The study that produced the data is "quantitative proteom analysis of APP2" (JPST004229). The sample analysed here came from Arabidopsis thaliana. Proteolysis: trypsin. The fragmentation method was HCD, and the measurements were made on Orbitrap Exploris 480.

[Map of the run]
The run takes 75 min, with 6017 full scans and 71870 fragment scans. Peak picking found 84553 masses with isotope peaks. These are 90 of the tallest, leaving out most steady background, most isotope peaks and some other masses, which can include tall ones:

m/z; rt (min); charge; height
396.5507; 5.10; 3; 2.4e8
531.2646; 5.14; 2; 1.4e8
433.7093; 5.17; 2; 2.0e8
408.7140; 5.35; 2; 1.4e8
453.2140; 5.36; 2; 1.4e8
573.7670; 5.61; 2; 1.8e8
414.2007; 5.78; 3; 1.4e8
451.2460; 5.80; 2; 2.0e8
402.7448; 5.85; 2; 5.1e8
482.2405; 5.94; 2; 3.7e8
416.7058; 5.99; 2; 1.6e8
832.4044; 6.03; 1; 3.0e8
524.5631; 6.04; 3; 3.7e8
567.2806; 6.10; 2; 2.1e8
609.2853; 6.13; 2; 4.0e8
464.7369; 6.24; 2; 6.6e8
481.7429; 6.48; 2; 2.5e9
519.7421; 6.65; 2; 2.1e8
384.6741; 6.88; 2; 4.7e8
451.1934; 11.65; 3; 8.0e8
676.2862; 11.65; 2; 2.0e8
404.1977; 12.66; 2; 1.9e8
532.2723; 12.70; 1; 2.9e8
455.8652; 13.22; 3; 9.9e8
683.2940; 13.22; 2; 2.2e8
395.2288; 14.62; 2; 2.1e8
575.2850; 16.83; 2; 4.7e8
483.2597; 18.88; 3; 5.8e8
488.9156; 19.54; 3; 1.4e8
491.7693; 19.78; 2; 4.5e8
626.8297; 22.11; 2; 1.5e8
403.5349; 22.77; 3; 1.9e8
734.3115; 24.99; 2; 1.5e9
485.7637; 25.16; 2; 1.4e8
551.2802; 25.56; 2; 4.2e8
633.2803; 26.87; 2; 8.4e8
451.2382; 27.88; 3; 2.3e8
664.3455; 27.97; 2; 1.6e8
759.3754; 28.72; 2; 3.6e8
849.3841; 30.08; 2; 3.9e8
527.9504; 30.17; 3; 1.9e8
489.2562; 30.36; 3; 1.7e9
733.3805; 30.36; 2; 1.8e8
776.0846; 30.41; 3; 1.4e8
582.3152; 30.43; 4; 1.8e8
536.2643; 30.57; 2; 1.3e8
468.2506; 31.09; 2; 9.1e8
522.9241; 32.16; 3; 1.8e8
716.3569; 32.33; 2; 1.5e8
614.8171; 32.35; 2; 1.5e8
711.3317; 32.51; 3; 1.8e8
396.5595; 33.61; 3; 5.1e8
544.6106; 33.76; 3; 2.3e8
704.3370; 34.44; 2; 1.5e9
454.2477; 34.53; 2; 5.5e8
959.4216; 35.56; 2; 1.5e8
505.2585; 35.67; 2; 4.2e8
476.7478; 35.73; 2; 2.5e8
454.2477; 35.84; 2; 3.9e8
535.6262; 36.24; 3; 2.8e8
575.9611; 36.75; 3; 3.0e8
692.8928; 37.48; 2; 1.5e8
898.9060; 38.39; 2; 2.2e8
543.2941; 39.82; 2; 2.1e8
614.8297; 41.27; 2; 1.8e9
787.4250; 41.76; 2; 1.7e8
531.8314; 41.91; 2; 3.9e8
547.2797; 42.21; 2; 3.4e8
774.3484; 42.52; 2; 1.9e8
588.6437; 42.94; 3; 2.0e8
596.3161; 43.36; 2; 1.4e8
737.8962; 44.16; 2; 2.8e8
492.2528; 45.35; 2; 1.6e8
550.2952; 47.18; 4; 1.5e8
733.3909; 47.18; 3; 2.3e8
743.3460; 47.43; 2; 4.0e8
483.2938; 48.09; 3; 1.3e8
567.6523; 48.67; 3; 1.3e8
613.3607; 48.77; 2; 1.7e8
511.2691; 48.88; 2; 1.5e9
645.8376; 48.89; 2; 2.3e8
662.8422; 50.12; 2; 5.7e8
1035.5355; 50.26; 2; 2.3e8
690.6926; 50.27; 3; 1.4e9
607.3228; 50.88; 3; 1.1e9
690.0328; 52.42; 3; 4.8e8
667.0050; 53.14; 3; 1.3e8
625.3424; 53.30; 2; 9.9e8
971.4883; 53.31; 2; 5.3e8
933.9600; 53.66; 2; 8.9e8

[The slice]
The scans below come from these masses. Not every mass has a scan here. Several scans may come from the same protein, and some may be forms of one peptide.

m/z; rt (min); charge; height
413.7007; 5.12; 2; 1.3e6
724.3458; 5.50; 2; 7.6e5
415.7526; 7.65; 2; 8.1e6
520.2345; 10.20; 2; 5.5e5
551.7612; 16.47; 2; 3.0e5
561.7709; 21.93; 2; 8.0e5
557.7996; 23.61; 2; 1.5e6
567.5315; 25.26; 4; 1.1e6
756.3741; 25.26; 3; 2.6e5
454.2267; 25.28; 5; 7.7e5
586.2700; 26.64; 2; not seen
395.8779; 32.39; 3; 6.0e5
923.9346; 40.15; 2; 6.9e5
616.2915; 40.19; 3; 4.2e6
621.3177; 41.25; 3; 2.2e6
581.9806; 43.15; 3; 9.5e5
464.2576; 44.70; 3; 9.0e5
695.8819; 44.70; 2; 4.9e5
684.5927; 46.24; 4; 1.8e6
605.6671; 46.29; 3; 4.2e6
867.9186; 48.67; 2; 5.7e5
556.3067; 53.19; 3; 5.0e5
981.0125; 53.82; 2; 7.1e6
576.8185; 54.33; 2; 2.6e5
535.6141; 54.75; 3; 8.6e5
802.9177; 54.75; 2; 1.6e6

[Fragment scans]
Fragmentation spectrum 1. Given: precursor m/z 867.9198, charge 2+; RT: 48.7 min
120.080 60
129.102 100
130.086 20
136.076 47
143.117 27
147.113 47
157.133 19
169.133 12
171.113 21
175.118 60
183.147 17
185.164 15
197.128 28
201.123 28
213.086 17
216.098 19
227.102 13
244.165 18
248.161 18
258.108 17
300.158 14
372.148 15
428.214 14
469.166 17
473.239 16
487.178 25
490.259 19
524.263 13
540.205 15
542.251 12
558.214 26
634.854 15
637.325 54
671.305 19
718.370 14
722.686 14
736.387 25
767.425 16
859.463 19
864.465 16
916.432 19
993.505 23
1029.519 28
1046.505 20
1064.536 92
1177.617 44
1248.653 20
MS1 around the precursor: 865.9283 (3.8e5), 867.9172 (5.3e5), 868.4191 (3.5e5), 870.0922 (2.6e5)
Explained peaks: imm. F at 120.080, y1-H2O at 129.102, y1-NH3 at 130.086, y1 at 147.113, a3 at 216.098, y2 at 248.161, internal EQ at 258.108, internal AEQV at 428.214, b6-H2O at 469.166, y4-NH3 at 473.239, b6 at 487.178, y4 at 490.259, y9-NH3 2+ at 524.263, b7-H2O at 540.205, b7 at 558.214, y5 at 637.325, b8 at 671.305, y6 at 736.387, y7 at 864.465, y8 at 993.505, y9 at 1064.536, y10 at 1177.617, y11 at 1248.653
Sequence: ADGN(+0.98)GAAIAEQVFQNTK [95%]
Protein: Guanosine deaminase (GSDA, Q94BU8)

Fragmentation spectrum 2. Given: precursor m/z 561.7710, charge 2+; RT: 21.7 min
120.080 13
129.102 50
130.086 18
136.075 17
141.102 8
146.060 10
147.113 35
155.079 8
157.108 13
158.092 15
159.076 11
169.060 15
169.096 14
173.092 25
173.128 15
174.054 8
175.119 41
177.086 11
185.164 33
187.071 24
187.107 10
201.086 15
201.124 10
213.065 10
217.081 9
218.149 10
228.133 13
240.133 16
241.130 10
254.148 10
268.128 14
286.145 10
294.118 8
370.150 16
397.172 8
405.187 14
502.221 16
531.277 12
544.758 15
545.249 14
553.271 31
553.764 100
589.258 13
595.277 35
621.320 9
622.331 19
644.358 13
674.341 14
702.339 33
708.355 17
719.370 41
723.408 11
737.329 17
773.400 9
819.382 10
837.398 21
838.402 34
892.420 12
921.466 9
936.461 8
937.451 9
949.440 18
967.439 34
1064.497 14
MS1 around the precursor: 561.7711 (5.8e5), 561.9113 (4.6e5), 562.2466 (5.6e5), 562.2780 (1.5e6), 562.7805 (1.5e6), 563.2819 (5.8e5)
Explained peaks: y1-H2O at 129.102, y1-NH3 at 130.086, y1 at 147.113, a2 at 159.076, b2-H2O at 169.060, b2 at 187.071, y2-NH3 at 201.124, y2 at 218.149, b3-H2O at 268.128, b3 at 286.145, b4-H2O at 397.172, y5-CH4SO at 531.277, y5 at 595.277, y6-CH4SO at 644.358, y6 at 708.355, y7-CH4SO at 773.400, y7-H2O at 819.382, y7 at 837.398, y8 at 936.461
Sequence: EGVEITM(+15.99)EAK [99%]
Protein: Serine hydroxymethyltransferase 3, chloroplastic (SHM3, Q94JQ3)

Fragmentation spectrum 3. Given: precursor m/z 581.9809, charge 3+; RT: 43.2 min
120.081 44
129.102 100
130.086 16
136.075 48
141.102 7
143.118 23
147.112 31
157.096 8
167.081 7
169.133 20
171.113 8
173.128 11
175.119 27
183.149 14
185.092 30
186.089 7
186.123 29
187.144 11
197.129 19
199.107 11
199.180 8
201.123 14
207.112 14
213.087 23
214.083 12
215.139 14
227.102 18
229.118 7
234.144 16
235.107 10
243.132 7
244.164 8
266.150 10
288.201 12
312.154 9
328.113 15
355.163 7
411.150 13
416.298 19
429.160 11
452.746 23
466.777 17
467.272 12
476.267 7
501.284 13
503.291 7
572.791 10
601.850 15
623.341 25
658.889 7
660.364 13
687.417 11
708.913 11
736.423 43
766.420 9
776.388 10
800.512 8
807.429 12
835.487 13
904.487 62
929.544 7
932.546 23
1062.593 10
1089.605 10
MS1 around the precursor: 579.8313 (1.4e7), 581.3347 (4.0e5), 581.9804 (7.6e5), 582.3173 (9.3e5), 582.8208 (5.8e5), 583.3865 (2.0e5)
Explained peaks: imm. F at 120.081, y1-H2O at 129.102, y1-NH3 at 130.086, y1 at 147.112, a2 at 185.092, b2 at 213.087, b3 at 328.113, b4-H2O at 411.150, y3 at 416.298, b4 at 429.160, y7 2+ at 452.746, y10 2+ at 601.850, y5 at 660.364, y12 2+ at 708.913, y13 2+ at 766.420, y6 at 807.429, y7 at 904.487, y9 at 1089.605
Sequence: DPDTILGKPFEDIRK [99%]
Protein: Calcium-dependent protein kinase 21 (CPK21, Q9ZSA2)

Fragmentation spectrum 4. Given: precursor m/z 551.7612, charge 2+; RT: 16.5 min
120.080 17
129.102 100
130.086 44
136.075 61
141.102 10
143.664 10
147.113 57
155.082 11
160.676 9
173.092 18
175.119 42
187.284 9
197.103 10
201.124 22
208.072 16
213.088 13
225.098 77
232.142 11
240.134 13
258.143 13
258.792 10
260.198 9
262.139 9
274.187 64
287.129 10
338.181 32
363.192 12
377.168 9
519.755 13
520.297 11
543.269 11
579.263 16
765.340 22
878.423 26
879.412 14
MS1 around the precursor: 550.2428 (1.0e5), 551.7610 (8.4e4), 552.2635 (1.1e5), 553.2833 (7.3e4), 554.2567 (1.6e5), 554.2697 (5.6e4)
Explained peaks: y1-H2O at 129.102, y1-NH3 at 130.086, y1 at 147.113, a2 at 197.103, b2 at 225.098, y2 at 262.139, b3 at 338.181, y5 at 579.263, y6 at 765.340, y7 at 878.423
Sequence: SHIWTDTDK [99%]
Protein: Glutamate--cysteine ligase, chloroplastic (GSH1, P46309)

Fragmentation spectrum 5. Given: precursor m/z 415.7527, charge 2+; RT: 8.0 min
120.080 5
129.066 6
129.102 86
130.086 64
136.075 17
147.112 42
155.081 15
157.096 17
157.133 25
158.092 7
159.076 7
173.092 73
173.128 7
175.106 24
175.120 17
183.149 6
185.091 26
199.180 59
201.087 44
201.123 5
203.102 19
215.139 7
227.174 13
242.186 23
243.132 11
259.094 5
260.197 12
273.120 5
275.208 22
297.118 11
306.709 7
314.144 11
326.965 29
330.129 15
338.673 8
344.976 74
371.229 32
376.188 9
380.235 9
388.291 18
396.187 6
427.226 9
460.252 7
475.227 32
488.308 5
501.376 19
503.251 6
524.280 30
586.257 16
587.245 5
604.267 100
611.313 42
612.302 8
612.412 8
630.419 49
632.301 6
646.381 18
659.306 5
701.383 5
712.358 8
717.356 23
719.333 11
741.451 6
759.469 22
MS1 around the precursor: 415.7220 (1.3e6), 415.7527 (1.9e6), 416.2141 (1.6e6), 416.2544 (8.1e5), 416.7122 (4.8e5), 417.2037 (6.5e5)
Explained peaks: y1-H2O at 129.102, y1-NH3 at 130.086, y1 at 147.112, a2 at 173.092, b2 at 201.087, y2 at 275.208, y5-H2O 2+ at 306.709, b3 at 330.129, y6-H2O 2+ at 371.229, y6 2+ at 380.235, y3 at 388.291, y4 at 501.376, y5-H2O at 612.412, y5 at 630.419, y6-H2O at 741.451, y6 at 759.469
Sequence: AEEILKK [98%]
Protein: Cysteine synthase, chloroplastic/chromoplastic (OASB, P47999)

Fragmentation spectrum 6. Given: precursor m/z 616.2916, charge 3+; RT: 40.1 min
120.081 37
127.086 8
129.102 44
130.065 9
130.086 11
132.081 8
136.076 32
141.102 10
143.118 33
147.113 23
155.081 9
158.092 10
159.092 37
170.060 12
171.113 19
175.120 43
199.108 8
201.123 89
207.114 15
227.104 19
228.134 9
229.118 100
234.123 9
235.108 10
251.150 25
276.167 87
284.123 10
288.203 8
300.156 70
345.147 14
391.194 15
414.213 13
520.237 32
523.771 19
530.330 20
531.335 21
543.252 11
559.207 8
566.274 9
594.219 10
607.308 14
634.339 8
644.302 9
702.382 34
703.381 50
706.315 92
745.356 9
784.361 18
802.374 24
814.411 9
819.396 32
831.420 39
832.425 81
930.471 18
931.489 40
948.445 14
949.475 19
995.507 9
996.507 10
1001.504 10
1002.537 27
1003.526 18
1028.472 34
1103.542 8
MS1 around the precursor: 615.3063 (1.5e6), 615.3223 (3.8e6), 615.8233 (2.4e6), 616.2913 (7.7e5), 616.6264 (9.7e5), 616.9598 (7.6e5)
Explained peaks: imm. Y at 136.076, y1-NH3 at 158.092, imm. W at 159.092, y1 at 175.120, b2 at 251.150, y2 at 276.167, internal GPE at 284.123, y5-NH3 2+ at 345.147, y3 at 391.194, b3 at 414.213, y4 at 520.237, b4 at 543.252, b5 at 644.302, y5 at 706.315, b6 at 745.356, b7-H2O at 784.361, b7 at 802.374, y6 at 819.396, y7 at 948.445, b9 at 1028.472
Sequence: IHYETTGPEIWEDTR [99%]
Protein: Cysteine synthase, chloroplastic/chromoplastic (OASB, P47999)

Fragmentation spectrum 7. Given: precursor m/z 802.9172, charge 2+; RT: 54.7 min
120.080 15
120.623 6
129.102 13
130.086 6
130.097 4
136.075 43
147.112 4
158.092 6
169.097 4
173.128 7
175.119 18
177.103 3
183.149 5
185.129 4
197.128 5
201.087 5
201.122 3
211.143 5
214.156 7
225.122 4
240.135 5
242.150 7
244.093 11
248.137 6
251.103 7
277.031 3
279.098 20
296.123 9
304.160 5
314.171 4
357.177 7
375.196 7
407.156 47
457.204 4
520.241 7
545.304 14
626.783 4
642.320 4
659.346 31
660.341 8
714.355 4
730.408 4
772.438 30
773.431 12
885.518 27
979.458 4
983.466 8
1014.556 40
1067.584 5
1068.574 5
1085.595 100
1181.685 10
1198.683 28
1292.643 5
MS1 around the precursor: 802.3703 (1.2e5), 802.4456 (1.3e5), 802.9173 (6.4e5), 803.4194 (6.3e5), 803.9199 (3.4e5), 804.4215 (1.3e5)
Explained peaks: imm. Y at 136.075, y1-NH3 at 158.092, y1 at 175.119, internal IA at 185.129, internal AE at 201.087, internal QI-CO at 214.156, internal QI at 242.150, internal DQ at 244.093, a2 at 251.103, b2 at 279.098, y2 at 304.160, internal IAE at 314.171, internal DQI at 357.177, y3 at 375.196, b3 at 407.156, b4 at 520.241, y5 at 545.304, y6-NH3 at 642.320, y6 at 659.346, y7 at 772.438, y8 at 885.518, y9 at 1014.556, y10-H2O at 1067.584, y10-NH3 at 1068.574, y10 at 1085.595, y11 at 1198.683
Sequence: YDQIAELLNGIAER [99%]
Protein: Glutamate--cysteine ligase, chloroplastic (GSH1, P46309)

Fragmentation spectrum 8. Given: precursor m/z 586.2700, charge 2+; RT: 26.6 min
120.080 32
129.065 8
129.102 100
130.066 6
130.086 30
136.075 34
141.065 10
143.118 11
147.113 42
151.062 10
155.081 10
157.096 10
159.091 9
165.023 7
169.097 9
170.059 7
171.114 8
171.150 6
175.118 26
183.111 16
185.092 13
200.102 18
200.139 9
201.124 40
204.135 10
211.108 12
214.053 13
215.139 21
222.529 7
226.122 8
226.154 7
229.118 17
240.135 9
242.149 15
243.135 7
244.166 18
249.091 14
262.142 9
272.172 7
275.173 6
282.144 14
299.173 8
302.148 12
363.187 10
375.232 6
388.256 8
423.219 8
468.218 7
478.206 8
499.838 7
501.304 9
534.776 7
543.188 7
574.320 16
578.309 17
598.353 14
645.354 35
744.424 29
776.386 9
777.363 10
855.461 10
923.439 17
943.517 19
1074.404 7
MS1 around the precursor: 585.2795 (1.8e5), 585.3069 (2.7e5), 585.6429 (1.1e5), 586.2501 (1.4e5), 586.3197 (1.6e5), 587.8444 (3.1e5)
Explained peaks: imm. F at 120.080, y1-H2O at 129.102, y1-NH3 at 130.086, y1 at 147.113, b2-CH4SO at 185.092, b2 at 249.091, y2 at 262.142, y3 at 363.187, y4 at 478.206, y7 at 776.386, y8 at 923.439
Sequence: TM(+15.99)FANIDTDK [99%]
Protein: Calcium-dependent protein kinase 21 (CPK21, Q9ZSA2)
Probable co-eluting peptide: EVAQVAGELQK [z=2] - b2 at 229.118, y2 at 275.173, y3 at 388.256, y5 at 574.320, y6 at 645.354, y7 at 744.424, y9 at 943.517

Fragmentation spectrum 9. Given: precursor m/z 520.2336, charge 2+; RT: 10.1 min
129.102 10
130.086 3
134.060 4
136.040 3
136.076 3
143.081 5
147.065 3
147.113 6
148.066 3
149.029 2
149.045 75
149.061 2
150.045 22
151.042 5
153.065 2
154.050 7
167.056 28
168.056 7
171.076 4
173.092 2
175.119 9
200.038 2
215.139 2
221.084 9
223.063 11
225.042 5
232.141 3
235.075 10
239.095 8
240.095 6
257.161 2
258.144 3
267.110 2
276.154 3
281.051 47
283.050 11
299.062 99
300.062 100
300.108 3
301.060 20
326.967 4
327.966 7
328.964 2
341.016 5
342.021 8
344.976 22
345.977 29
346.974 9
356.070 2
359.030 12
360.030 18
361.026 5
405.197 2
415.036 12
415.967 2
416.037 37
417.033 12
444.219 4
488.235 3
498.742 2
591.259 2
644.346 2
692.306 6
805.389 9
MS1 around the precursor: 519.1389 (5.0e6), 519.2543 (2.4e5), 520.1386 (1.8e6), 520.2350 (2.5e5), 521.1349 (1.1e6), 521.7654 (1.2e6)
Explained peaks: y1-H2O at 129.102, y1-NH3 at 130.086, y1 at 147.113, b2-CH4SO at 171.076, b2 at 235.075, y2-H2O at 258.144, y2 at 276.154, y3 at 405.197, parent-CH4SO 2+ at 488.235, y5 at 591.259, y6 at 692.306, y7 at 805.389
Sequence: SM(+15.99)ITDAEEK [80%]
Protein: Cysteine synthase, chloroplastic/chromoplastic (OASB, P47999), if the peptide is right

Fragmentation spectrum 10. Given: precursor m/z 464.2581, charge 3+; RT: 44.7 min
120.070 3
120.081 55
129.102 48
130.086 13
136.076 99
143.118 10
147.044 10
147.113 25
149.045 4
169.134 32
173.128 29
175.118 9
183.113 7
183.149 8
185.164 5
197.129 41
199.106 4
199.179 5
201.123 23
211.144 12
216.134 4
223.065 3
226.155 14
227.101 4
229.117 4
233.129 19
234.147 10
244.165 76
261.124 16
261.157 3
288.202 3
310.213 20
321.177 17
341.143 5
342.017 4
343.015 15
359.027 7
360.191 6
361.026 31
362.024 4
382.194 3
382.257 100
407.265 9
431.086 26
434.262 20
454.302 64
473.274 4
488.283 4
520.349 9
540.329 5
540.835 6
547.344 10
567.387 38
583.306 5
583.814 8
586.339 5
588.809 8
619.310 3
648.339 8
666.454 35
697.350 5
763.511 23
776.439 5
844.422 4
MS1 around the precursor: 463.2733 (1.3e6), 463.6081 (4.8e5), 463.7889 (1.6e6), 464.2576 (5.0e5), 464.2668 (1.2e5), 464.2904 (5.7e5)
Explained peaks: imm. F at 120.081, y1-H2O at 129.102, y1-NH3 at 130.086, y1 at 147.113, a2 at 201.123, y2-H2O at 216.134, b2 at 229.117, y2 at 234.147, y3 at 321.177, y4 at 434.262, y5 at 547.344, b5 at 583.306, b6 at 697.350, b7 at 844.422
Sequence: DLKPENFLLSSK [99%]
Protein: Calcium-dependent protein kinase 21 (CPK21, Q9ZSA2) (or a close relative)

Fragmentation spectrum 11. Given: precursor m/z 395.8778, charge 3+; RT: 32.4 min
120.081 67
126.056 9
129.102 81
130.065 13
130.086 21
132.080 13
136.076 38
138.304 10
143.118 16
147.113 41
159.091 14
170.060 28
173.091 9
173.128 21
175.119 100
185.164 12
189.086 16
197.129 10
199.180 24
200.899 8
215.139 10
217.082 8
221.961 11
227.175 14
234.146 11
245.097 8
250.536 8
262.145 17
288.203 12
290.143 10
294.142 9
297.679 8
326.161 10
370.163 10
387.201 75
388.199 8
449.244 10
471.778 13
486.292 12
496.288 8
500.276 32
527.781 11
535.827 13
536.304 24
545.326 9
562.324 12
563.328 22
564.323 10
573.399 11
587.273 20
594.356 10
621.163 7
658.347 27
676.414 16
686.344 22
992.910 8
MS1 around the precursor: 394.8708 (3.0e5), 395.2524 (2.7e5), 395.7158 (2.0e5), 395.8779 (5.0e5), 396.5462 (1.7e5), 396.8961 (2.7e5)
Explained peaks: imm. W at 159.091, y1 at 175.119, y2 at 290.143, b4 2+ at 294.142, b2-NH3 at 326.161, y3 at 387.201, y4 at 500.276, b4 at 587.273, a5 at 658.347, b5 at 686.344
Sequence: WRPM(+15.99)VLPDR [99%]
Protein: 1-deoxy-D-xylulose-5-phosphate synthase, chloroplastic (DXS, Q38854)

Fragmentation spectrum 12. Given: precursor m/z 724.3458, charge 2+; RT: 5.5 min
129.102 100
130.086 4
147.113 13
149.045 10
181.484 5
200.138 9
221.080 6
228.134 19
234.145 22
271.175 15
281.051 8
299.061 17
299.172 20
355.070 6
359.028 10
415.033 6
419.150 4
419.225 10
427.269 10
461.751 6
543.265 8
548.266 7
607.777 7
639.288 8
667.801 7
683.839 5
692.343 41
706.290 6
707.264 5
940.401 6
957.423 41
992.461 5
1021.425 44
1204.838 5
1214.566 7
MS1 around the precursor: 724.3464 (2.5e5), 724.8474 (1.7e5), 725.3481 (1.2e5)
Explained peaks: y1-H2O at 129.102, y1-NH3 at 130.086, y1 at 147.113, a3 at 200.138, b3 at 228.134, y2 at 234.145, a4 at 271.175, b4 at 299.172, y4 at 419.225, b5 at 427.269, y5 at 548.266, b12 2+ at 607.777, y12 2+ at 639.288, y13 2+ at 667.801, parent-CH4SO 2+ at 692.343, y9-CH4SO at 957.423, y9 at 1021.425
Sequence: LGGAKPNM(+15.99)DENASK [99%]
Protein: Inner membrane protein ALBINO3, chloroplastic (ALB3, Q8LBP4)

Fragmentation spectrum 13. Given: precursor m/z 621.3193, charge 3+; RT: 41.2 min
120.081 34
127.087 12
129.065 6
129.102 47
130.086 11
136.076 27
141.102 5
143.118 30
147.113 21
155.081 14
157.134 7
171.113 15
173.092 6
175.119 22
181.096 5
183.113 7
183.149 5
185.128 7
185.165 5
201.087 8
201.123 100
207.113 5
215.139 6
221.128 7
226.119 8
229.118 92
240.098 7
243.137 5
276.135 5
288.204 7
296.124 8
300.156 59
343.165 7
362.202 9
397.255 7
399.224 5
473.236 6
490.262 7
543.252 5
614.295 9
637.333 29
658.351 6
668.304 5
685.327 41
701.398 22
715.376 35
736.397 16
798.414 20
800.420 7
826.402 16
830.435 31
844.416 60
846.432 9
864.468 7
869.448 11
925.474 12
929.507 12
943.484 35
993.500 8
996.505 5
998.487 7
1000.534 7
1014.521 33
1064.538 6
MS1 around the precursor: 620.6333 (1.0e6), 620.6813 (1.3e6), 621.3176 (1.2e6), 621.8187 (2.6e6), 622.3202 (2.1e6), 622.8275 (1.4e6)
Compared with scan 1, the neutral mass is about 127.11 Da heavier. Recurring here: that scan's y1, y4, y5, y6, y7, y8 and y9. Moved by the same mass: scan 1's b6 to 614.295 (b7 here), b7 to 685.327 (b8 here), b8 to 798.414 (b9 here).
Explained peaks: imm. F at 120.081, y1-H2O at 129.102, y1-NH3 at 130.086, y1 at 147.113, y3-NH3 2+ at 173.092, b2-NH3 at 183.113, b8 2+ at 343.165, y3 at 362.202, y4-NH3 at 473.236, y4 at 490.262, b6 at 543.252, b7 at 614.295, y5 at 637.333, b8-NH3 at 668.304, b8 at 685.327, y6 at 736.397, b9 at 798.414, y7-H2O at 846.432, y7 at 864.468, b10 at 869.448, y8 at 993.500, b11 at 998.487, y9 at 1064.538
Sequence: KADGNGAAIAEQVFQNTK [99%]
Protein: Guanosine deaminase (GSDA, Q94BU8)

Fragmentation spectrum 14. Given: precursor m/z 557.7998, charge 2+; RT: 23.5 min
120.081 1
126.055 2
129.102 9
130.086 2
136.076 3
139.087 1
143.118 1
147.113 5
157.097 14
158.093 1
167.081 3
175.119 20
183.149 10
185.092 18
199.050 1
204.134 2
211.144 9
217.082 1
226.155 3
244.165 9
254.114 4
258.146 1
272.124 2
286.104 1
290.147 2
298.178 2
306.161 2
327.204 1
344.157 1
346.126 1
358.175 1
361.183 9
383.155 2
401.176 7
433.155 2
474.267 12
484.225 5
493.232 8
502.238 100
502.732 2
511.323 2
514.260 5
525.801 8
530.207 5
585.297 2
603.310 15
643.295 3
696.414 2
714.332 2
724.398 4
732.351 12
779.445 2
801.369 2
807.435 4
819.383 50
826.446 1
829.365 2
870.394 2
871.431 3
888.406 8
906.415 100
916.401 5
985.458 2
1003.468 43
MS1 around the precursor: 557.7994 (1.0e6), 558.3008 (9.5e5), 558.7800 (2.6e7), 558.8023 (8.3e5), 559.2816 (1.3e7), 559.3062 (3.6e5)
Explained peaks: y1-H2O at 129.102, y1-NH3 at 130.086, y1 at 147.113, y2-H2O at 226.155, y2 at 244.165, b5 2+ at 306.161, y3-CH4SO at 327.204, b3 at 401.176, b4 at 514.260, parent-CH4SO 2+ at 525.801, b6 at 724.398, b7-CH4SO at 807.435, b7 at 871.431
Sequence: REDIPIM(+15.99)PK [90%]
Protein: Glutamate--cysteine ligase, chloroplastic (GSH1, P46309)

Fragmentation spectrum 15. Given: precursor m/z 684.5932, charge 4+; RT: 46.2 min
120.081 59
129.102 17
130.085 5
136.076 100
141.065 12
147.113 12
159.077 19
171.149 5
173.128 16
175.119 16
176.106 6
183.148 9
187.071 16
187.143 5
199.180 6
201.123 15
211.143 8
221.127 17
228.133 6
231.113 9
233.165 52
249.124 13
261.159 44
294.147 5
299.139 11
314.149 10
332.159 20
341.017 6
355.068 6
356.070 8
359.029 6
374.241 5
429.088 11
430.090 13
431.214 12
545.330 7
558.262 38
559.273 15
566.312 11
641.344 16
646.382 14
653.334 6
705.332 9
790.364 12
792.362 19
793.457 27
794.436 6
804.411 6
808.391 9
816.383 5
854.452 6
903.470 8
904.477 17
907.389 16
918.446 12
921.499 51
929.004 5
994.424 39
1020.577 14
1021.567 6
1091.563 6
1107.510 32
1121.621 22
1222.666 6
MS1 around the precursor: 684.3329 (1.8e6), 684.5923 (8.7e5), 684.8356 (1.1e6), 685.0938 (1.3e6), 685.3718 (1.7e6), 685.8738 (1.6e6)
Explained peaks: y1-H2O at 129.102, y1-NH3 at 130.085, imm. Y at 136.076, y1 at 147.113, a2 at 159.077, b2 at 187.071, y2 at 294.147, y3 at 431.214, y5 at 641.344, y6 at 804.411, y7-CH4SO at 854.452, y7 at 918.446
Sequence: GEYYSNRPPTPLLDTINYPIHM(+15.99)K [90%]
Protein: 1-deoxy-D-xylulose-5-phosphate synthase, chloroplastic (DXS, Q38854)
Probable co-eluting peptide: FTTVQFTGEVLK [z=2] - b2 at 249.124, y5 at 545.330, y8 at 921.499, y9 at 1020.577, y10 at 1121.621, y11 at 1222.666

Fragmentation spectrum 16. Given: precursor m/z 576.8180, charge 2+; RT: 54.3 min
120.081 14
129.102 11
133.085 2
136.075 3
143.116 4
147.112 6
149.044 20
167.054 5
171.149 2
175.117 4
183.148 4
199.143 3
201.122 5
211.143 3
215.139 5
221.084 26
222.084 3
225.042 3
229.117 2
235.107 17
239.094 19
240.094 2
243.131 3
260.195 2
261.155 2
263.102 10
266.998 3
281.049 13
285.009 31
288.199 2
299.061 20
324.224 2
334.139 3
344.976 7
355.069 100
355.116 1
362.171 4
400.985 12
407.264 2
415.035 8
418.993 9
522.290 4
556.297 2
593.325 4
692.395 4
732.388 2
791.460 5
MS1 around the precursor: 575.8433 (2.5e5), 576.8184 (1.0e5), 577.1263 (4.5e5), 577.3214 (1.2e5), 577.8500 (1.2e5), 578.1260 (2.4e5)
Explained peaks: imm. F at 120.081, y1-H2O at 129.102, y1 at 147.112, a2 at 235.107, y2 at 260.195, b2 at 263.102, b3 at 362.171, y3 at 407.264, y4 at 522.290, y5 at 593.325, y6 at 692.395, y7 at 791.460
Sequence: DFVVVADFIK [99%]
Protein: Serine hydroxymethyltransferase 3, chloroplastic (SHM3, Q94JQ3)

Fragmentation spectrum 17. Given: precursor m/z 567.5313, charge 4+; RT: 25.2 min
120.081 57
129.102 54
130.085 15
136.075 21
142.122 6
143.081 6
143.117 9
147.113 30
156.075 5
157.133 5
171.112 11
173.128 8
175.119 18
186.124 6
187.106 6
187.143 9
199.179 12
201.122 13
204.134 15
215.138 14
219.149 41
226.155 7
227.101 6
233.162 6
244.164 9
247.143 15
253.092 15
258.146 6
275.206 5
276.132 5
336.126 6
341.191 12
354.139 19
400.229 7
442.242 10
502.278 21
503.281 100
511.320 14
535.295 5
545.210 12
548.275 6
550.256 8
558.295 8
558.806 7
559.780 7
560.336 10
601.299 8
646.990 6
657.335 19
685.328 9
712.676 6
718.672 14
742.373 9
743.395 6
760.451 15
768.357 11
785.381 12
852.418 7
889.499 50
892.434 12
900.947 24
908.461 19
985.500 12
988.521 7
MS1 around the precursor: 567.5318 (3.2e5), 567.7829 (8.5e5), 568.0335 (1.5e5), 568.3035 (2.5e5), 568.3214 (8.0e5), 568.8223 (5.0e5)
Explained peaks: imm. F at 120.081, y1-H2O at 129.102, y1-NH3 at 130.085, y1 at 147.113, y2-H2O at 186.124, y2-NH3 at 187.106, a2 at 187.143, y2 at 204.134, b2 at 215.138, y3 at 341.191, internal TDH at 354.139, y4 at 442.242, y10-H2O 2+ at 548.275, y6 at 657.335, b12 2+ at 685.328, y19 3+ at 718.672, y7-NH3 at 768.357, y7 at 785.381, y15 2+ at 852.418, y16-NH3 2+ at 892.434, y16 2+ at 900.947, y9 at 985.500
Sequence: ITDHPEADKFQSLQSQTHGK [99%]
Protein: hypothetical protein (At4g37300, A0A7G2F438)

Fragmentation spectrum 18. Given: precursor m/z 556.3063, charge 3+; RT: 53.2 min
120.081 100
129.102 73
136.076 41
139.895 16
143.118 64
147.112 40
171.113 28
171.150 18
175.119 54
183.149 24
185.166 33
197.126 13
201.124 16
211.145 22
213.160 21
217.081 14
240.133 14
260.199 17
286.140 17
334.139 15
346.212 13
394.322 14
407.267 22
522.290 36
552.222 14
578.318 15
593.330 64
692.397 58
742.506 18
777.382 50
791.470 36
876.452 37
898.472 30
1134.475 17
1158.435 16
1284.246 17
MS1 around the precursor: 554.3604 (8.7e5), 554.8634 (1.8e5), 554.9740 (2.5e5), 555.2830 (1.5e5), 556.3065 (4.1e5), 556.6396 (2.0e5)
Against scan 16, the neutral mass is about 514.28 Da heavier. The peaks in common include scan 16's y1, y2, y3, y4, y5, y6 and y7. Shifted by that mass: scan 16's b2 to 777.382 (b7 here), b3 to 876.452 (b8 here).
Explained peaks: imm. F at 120.081, y1-H2O at 129.102, a2 at 143.118, y1 at 147.112, b2 at 171.113, internal LS at 201.124, internal SE at 217.081, b3-H2O at 240.133, y2 at 260.199, internal VAD at 286.140, internal ADF at 334.139, internal FVV at 346.212, y3 at 407.267, y4 at 522.290, y5 at 593.330, y6 at 692.397, b7 at 777.382, y7 at 791.470, b8 at 876.452
Sequence: GLSEKDFVVVADFIK [99%]
Protein: Serine hydroxymethyltransferase 3, chloroplastic (SHM3, Q94JQ3)

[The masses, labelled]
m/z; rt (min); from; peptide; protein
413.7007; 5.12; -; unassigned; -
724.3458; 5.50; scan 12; LGGAKPNM(+15.99)DENASK; ALB3
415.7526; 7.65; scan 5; AEEILKK; OASB
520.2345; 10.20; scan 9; SM(+15.99)ITDAEEK (uncertain); OASB, if the peptide is right
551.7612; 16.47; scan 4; SHIWTDTDK; GSH1
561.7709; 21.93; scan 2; EGVEITM(+15.99)EAK; SHM3
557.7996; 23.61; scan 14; REDIPIM(+15.99)PK; GSH1
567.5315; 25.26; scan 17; ITDHPEADKFQSLQSQTHGK; hypothetical protein (A0A7G2F438)
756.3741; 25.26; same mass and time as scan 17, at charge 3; ITDHPEADKFQSLQSQTHGK; hypothetical protein (A0A7G2F438)
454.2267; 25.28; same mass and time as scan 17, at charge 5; ITDHPEADKFQSLQSQTHGK; hypothetical protein (A0A7G2F438)
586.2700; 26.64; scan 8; TM(+15.99)FANIDTDK; CPK21
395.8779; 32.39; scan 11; WRPM(+15.99)VLPDR; DXS
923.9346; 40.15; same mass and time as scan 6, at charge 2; IHYETTGPEIWEDTR; OASB
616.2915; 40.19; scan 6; IHYETTGPEIWEDTR; OASB
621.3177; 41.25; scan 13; KADGNGAAIAEQVFQNTK; GSDA
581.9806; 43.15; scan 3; DPDTILGKPFEDIRK; CPK21
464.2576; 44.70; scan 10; DLKPENFLLSSK; CPK21 (or a close relative)
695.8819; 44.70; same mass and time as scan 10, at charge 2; DLKPENFLLSSK; CPK21 (or a close relative)
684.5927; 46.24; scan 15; GEYYSNRPPTPLLDTINYPIHM(+15.99)K; DXS
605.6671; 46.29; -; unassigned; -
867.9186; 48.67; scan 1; ADGN(+0.98)GAAIAEQVFQNTK; GSDA
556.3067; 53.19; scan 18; GLSEKDFVVVADFIK; SHM3
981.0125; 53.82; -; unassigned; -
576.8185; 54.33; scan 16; DFVVVADFIK; SHM3
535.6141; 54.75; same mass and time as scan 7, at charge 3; YDQIAELLNGIAER; GSH1
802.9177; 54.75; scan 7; YDQIAELLNGIAER; GSH1

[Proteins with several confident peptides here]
- Scans 1 and 13: 2 peptides of Guanosine deaminase (GSDA, Q94BU8). These scans cover residues 162-179 of its 185 residues.
- Scans 2, 16 and 18: 3 peptides of Serine hydroxymethyltransferase 3, chloroplastic (SHM3, Q94JQ3). These scans cover residues 460-484 of its 529 residues.
- Scans 3, 8 and 10: 3 peptides of Calcium-dependent protein kinase 21 (CPK21, Q9ZSA2). These scans cover residues 64-78, 204-215 and 387-396 of its 531 residues. 1 of the peptides could also come from a close relative.
- Scans 4, 7 and 14: 3 peptides of Glutamate--cysteine ligase, chloroplastic (GSH1, P46309). These scans cover residues 129-142, 218-226 and 301-309 of its 522 residues.
- Scans 5 and 6: 2 peptides of Cysteine synthase, chloroplastic/chromoplastic (OASB, P47999). These scans cover residues 202-208 and 226-240 of its 392 residues. Scan 9 may belong here too.
- Scans 11 and 15: 2 peptides of 1-deoxy-D-xylulose-5-phosphate synthase, chloroplastic (DXS, Q38854). These scans cover residues 65-87 and 672-680 of its 717 residues.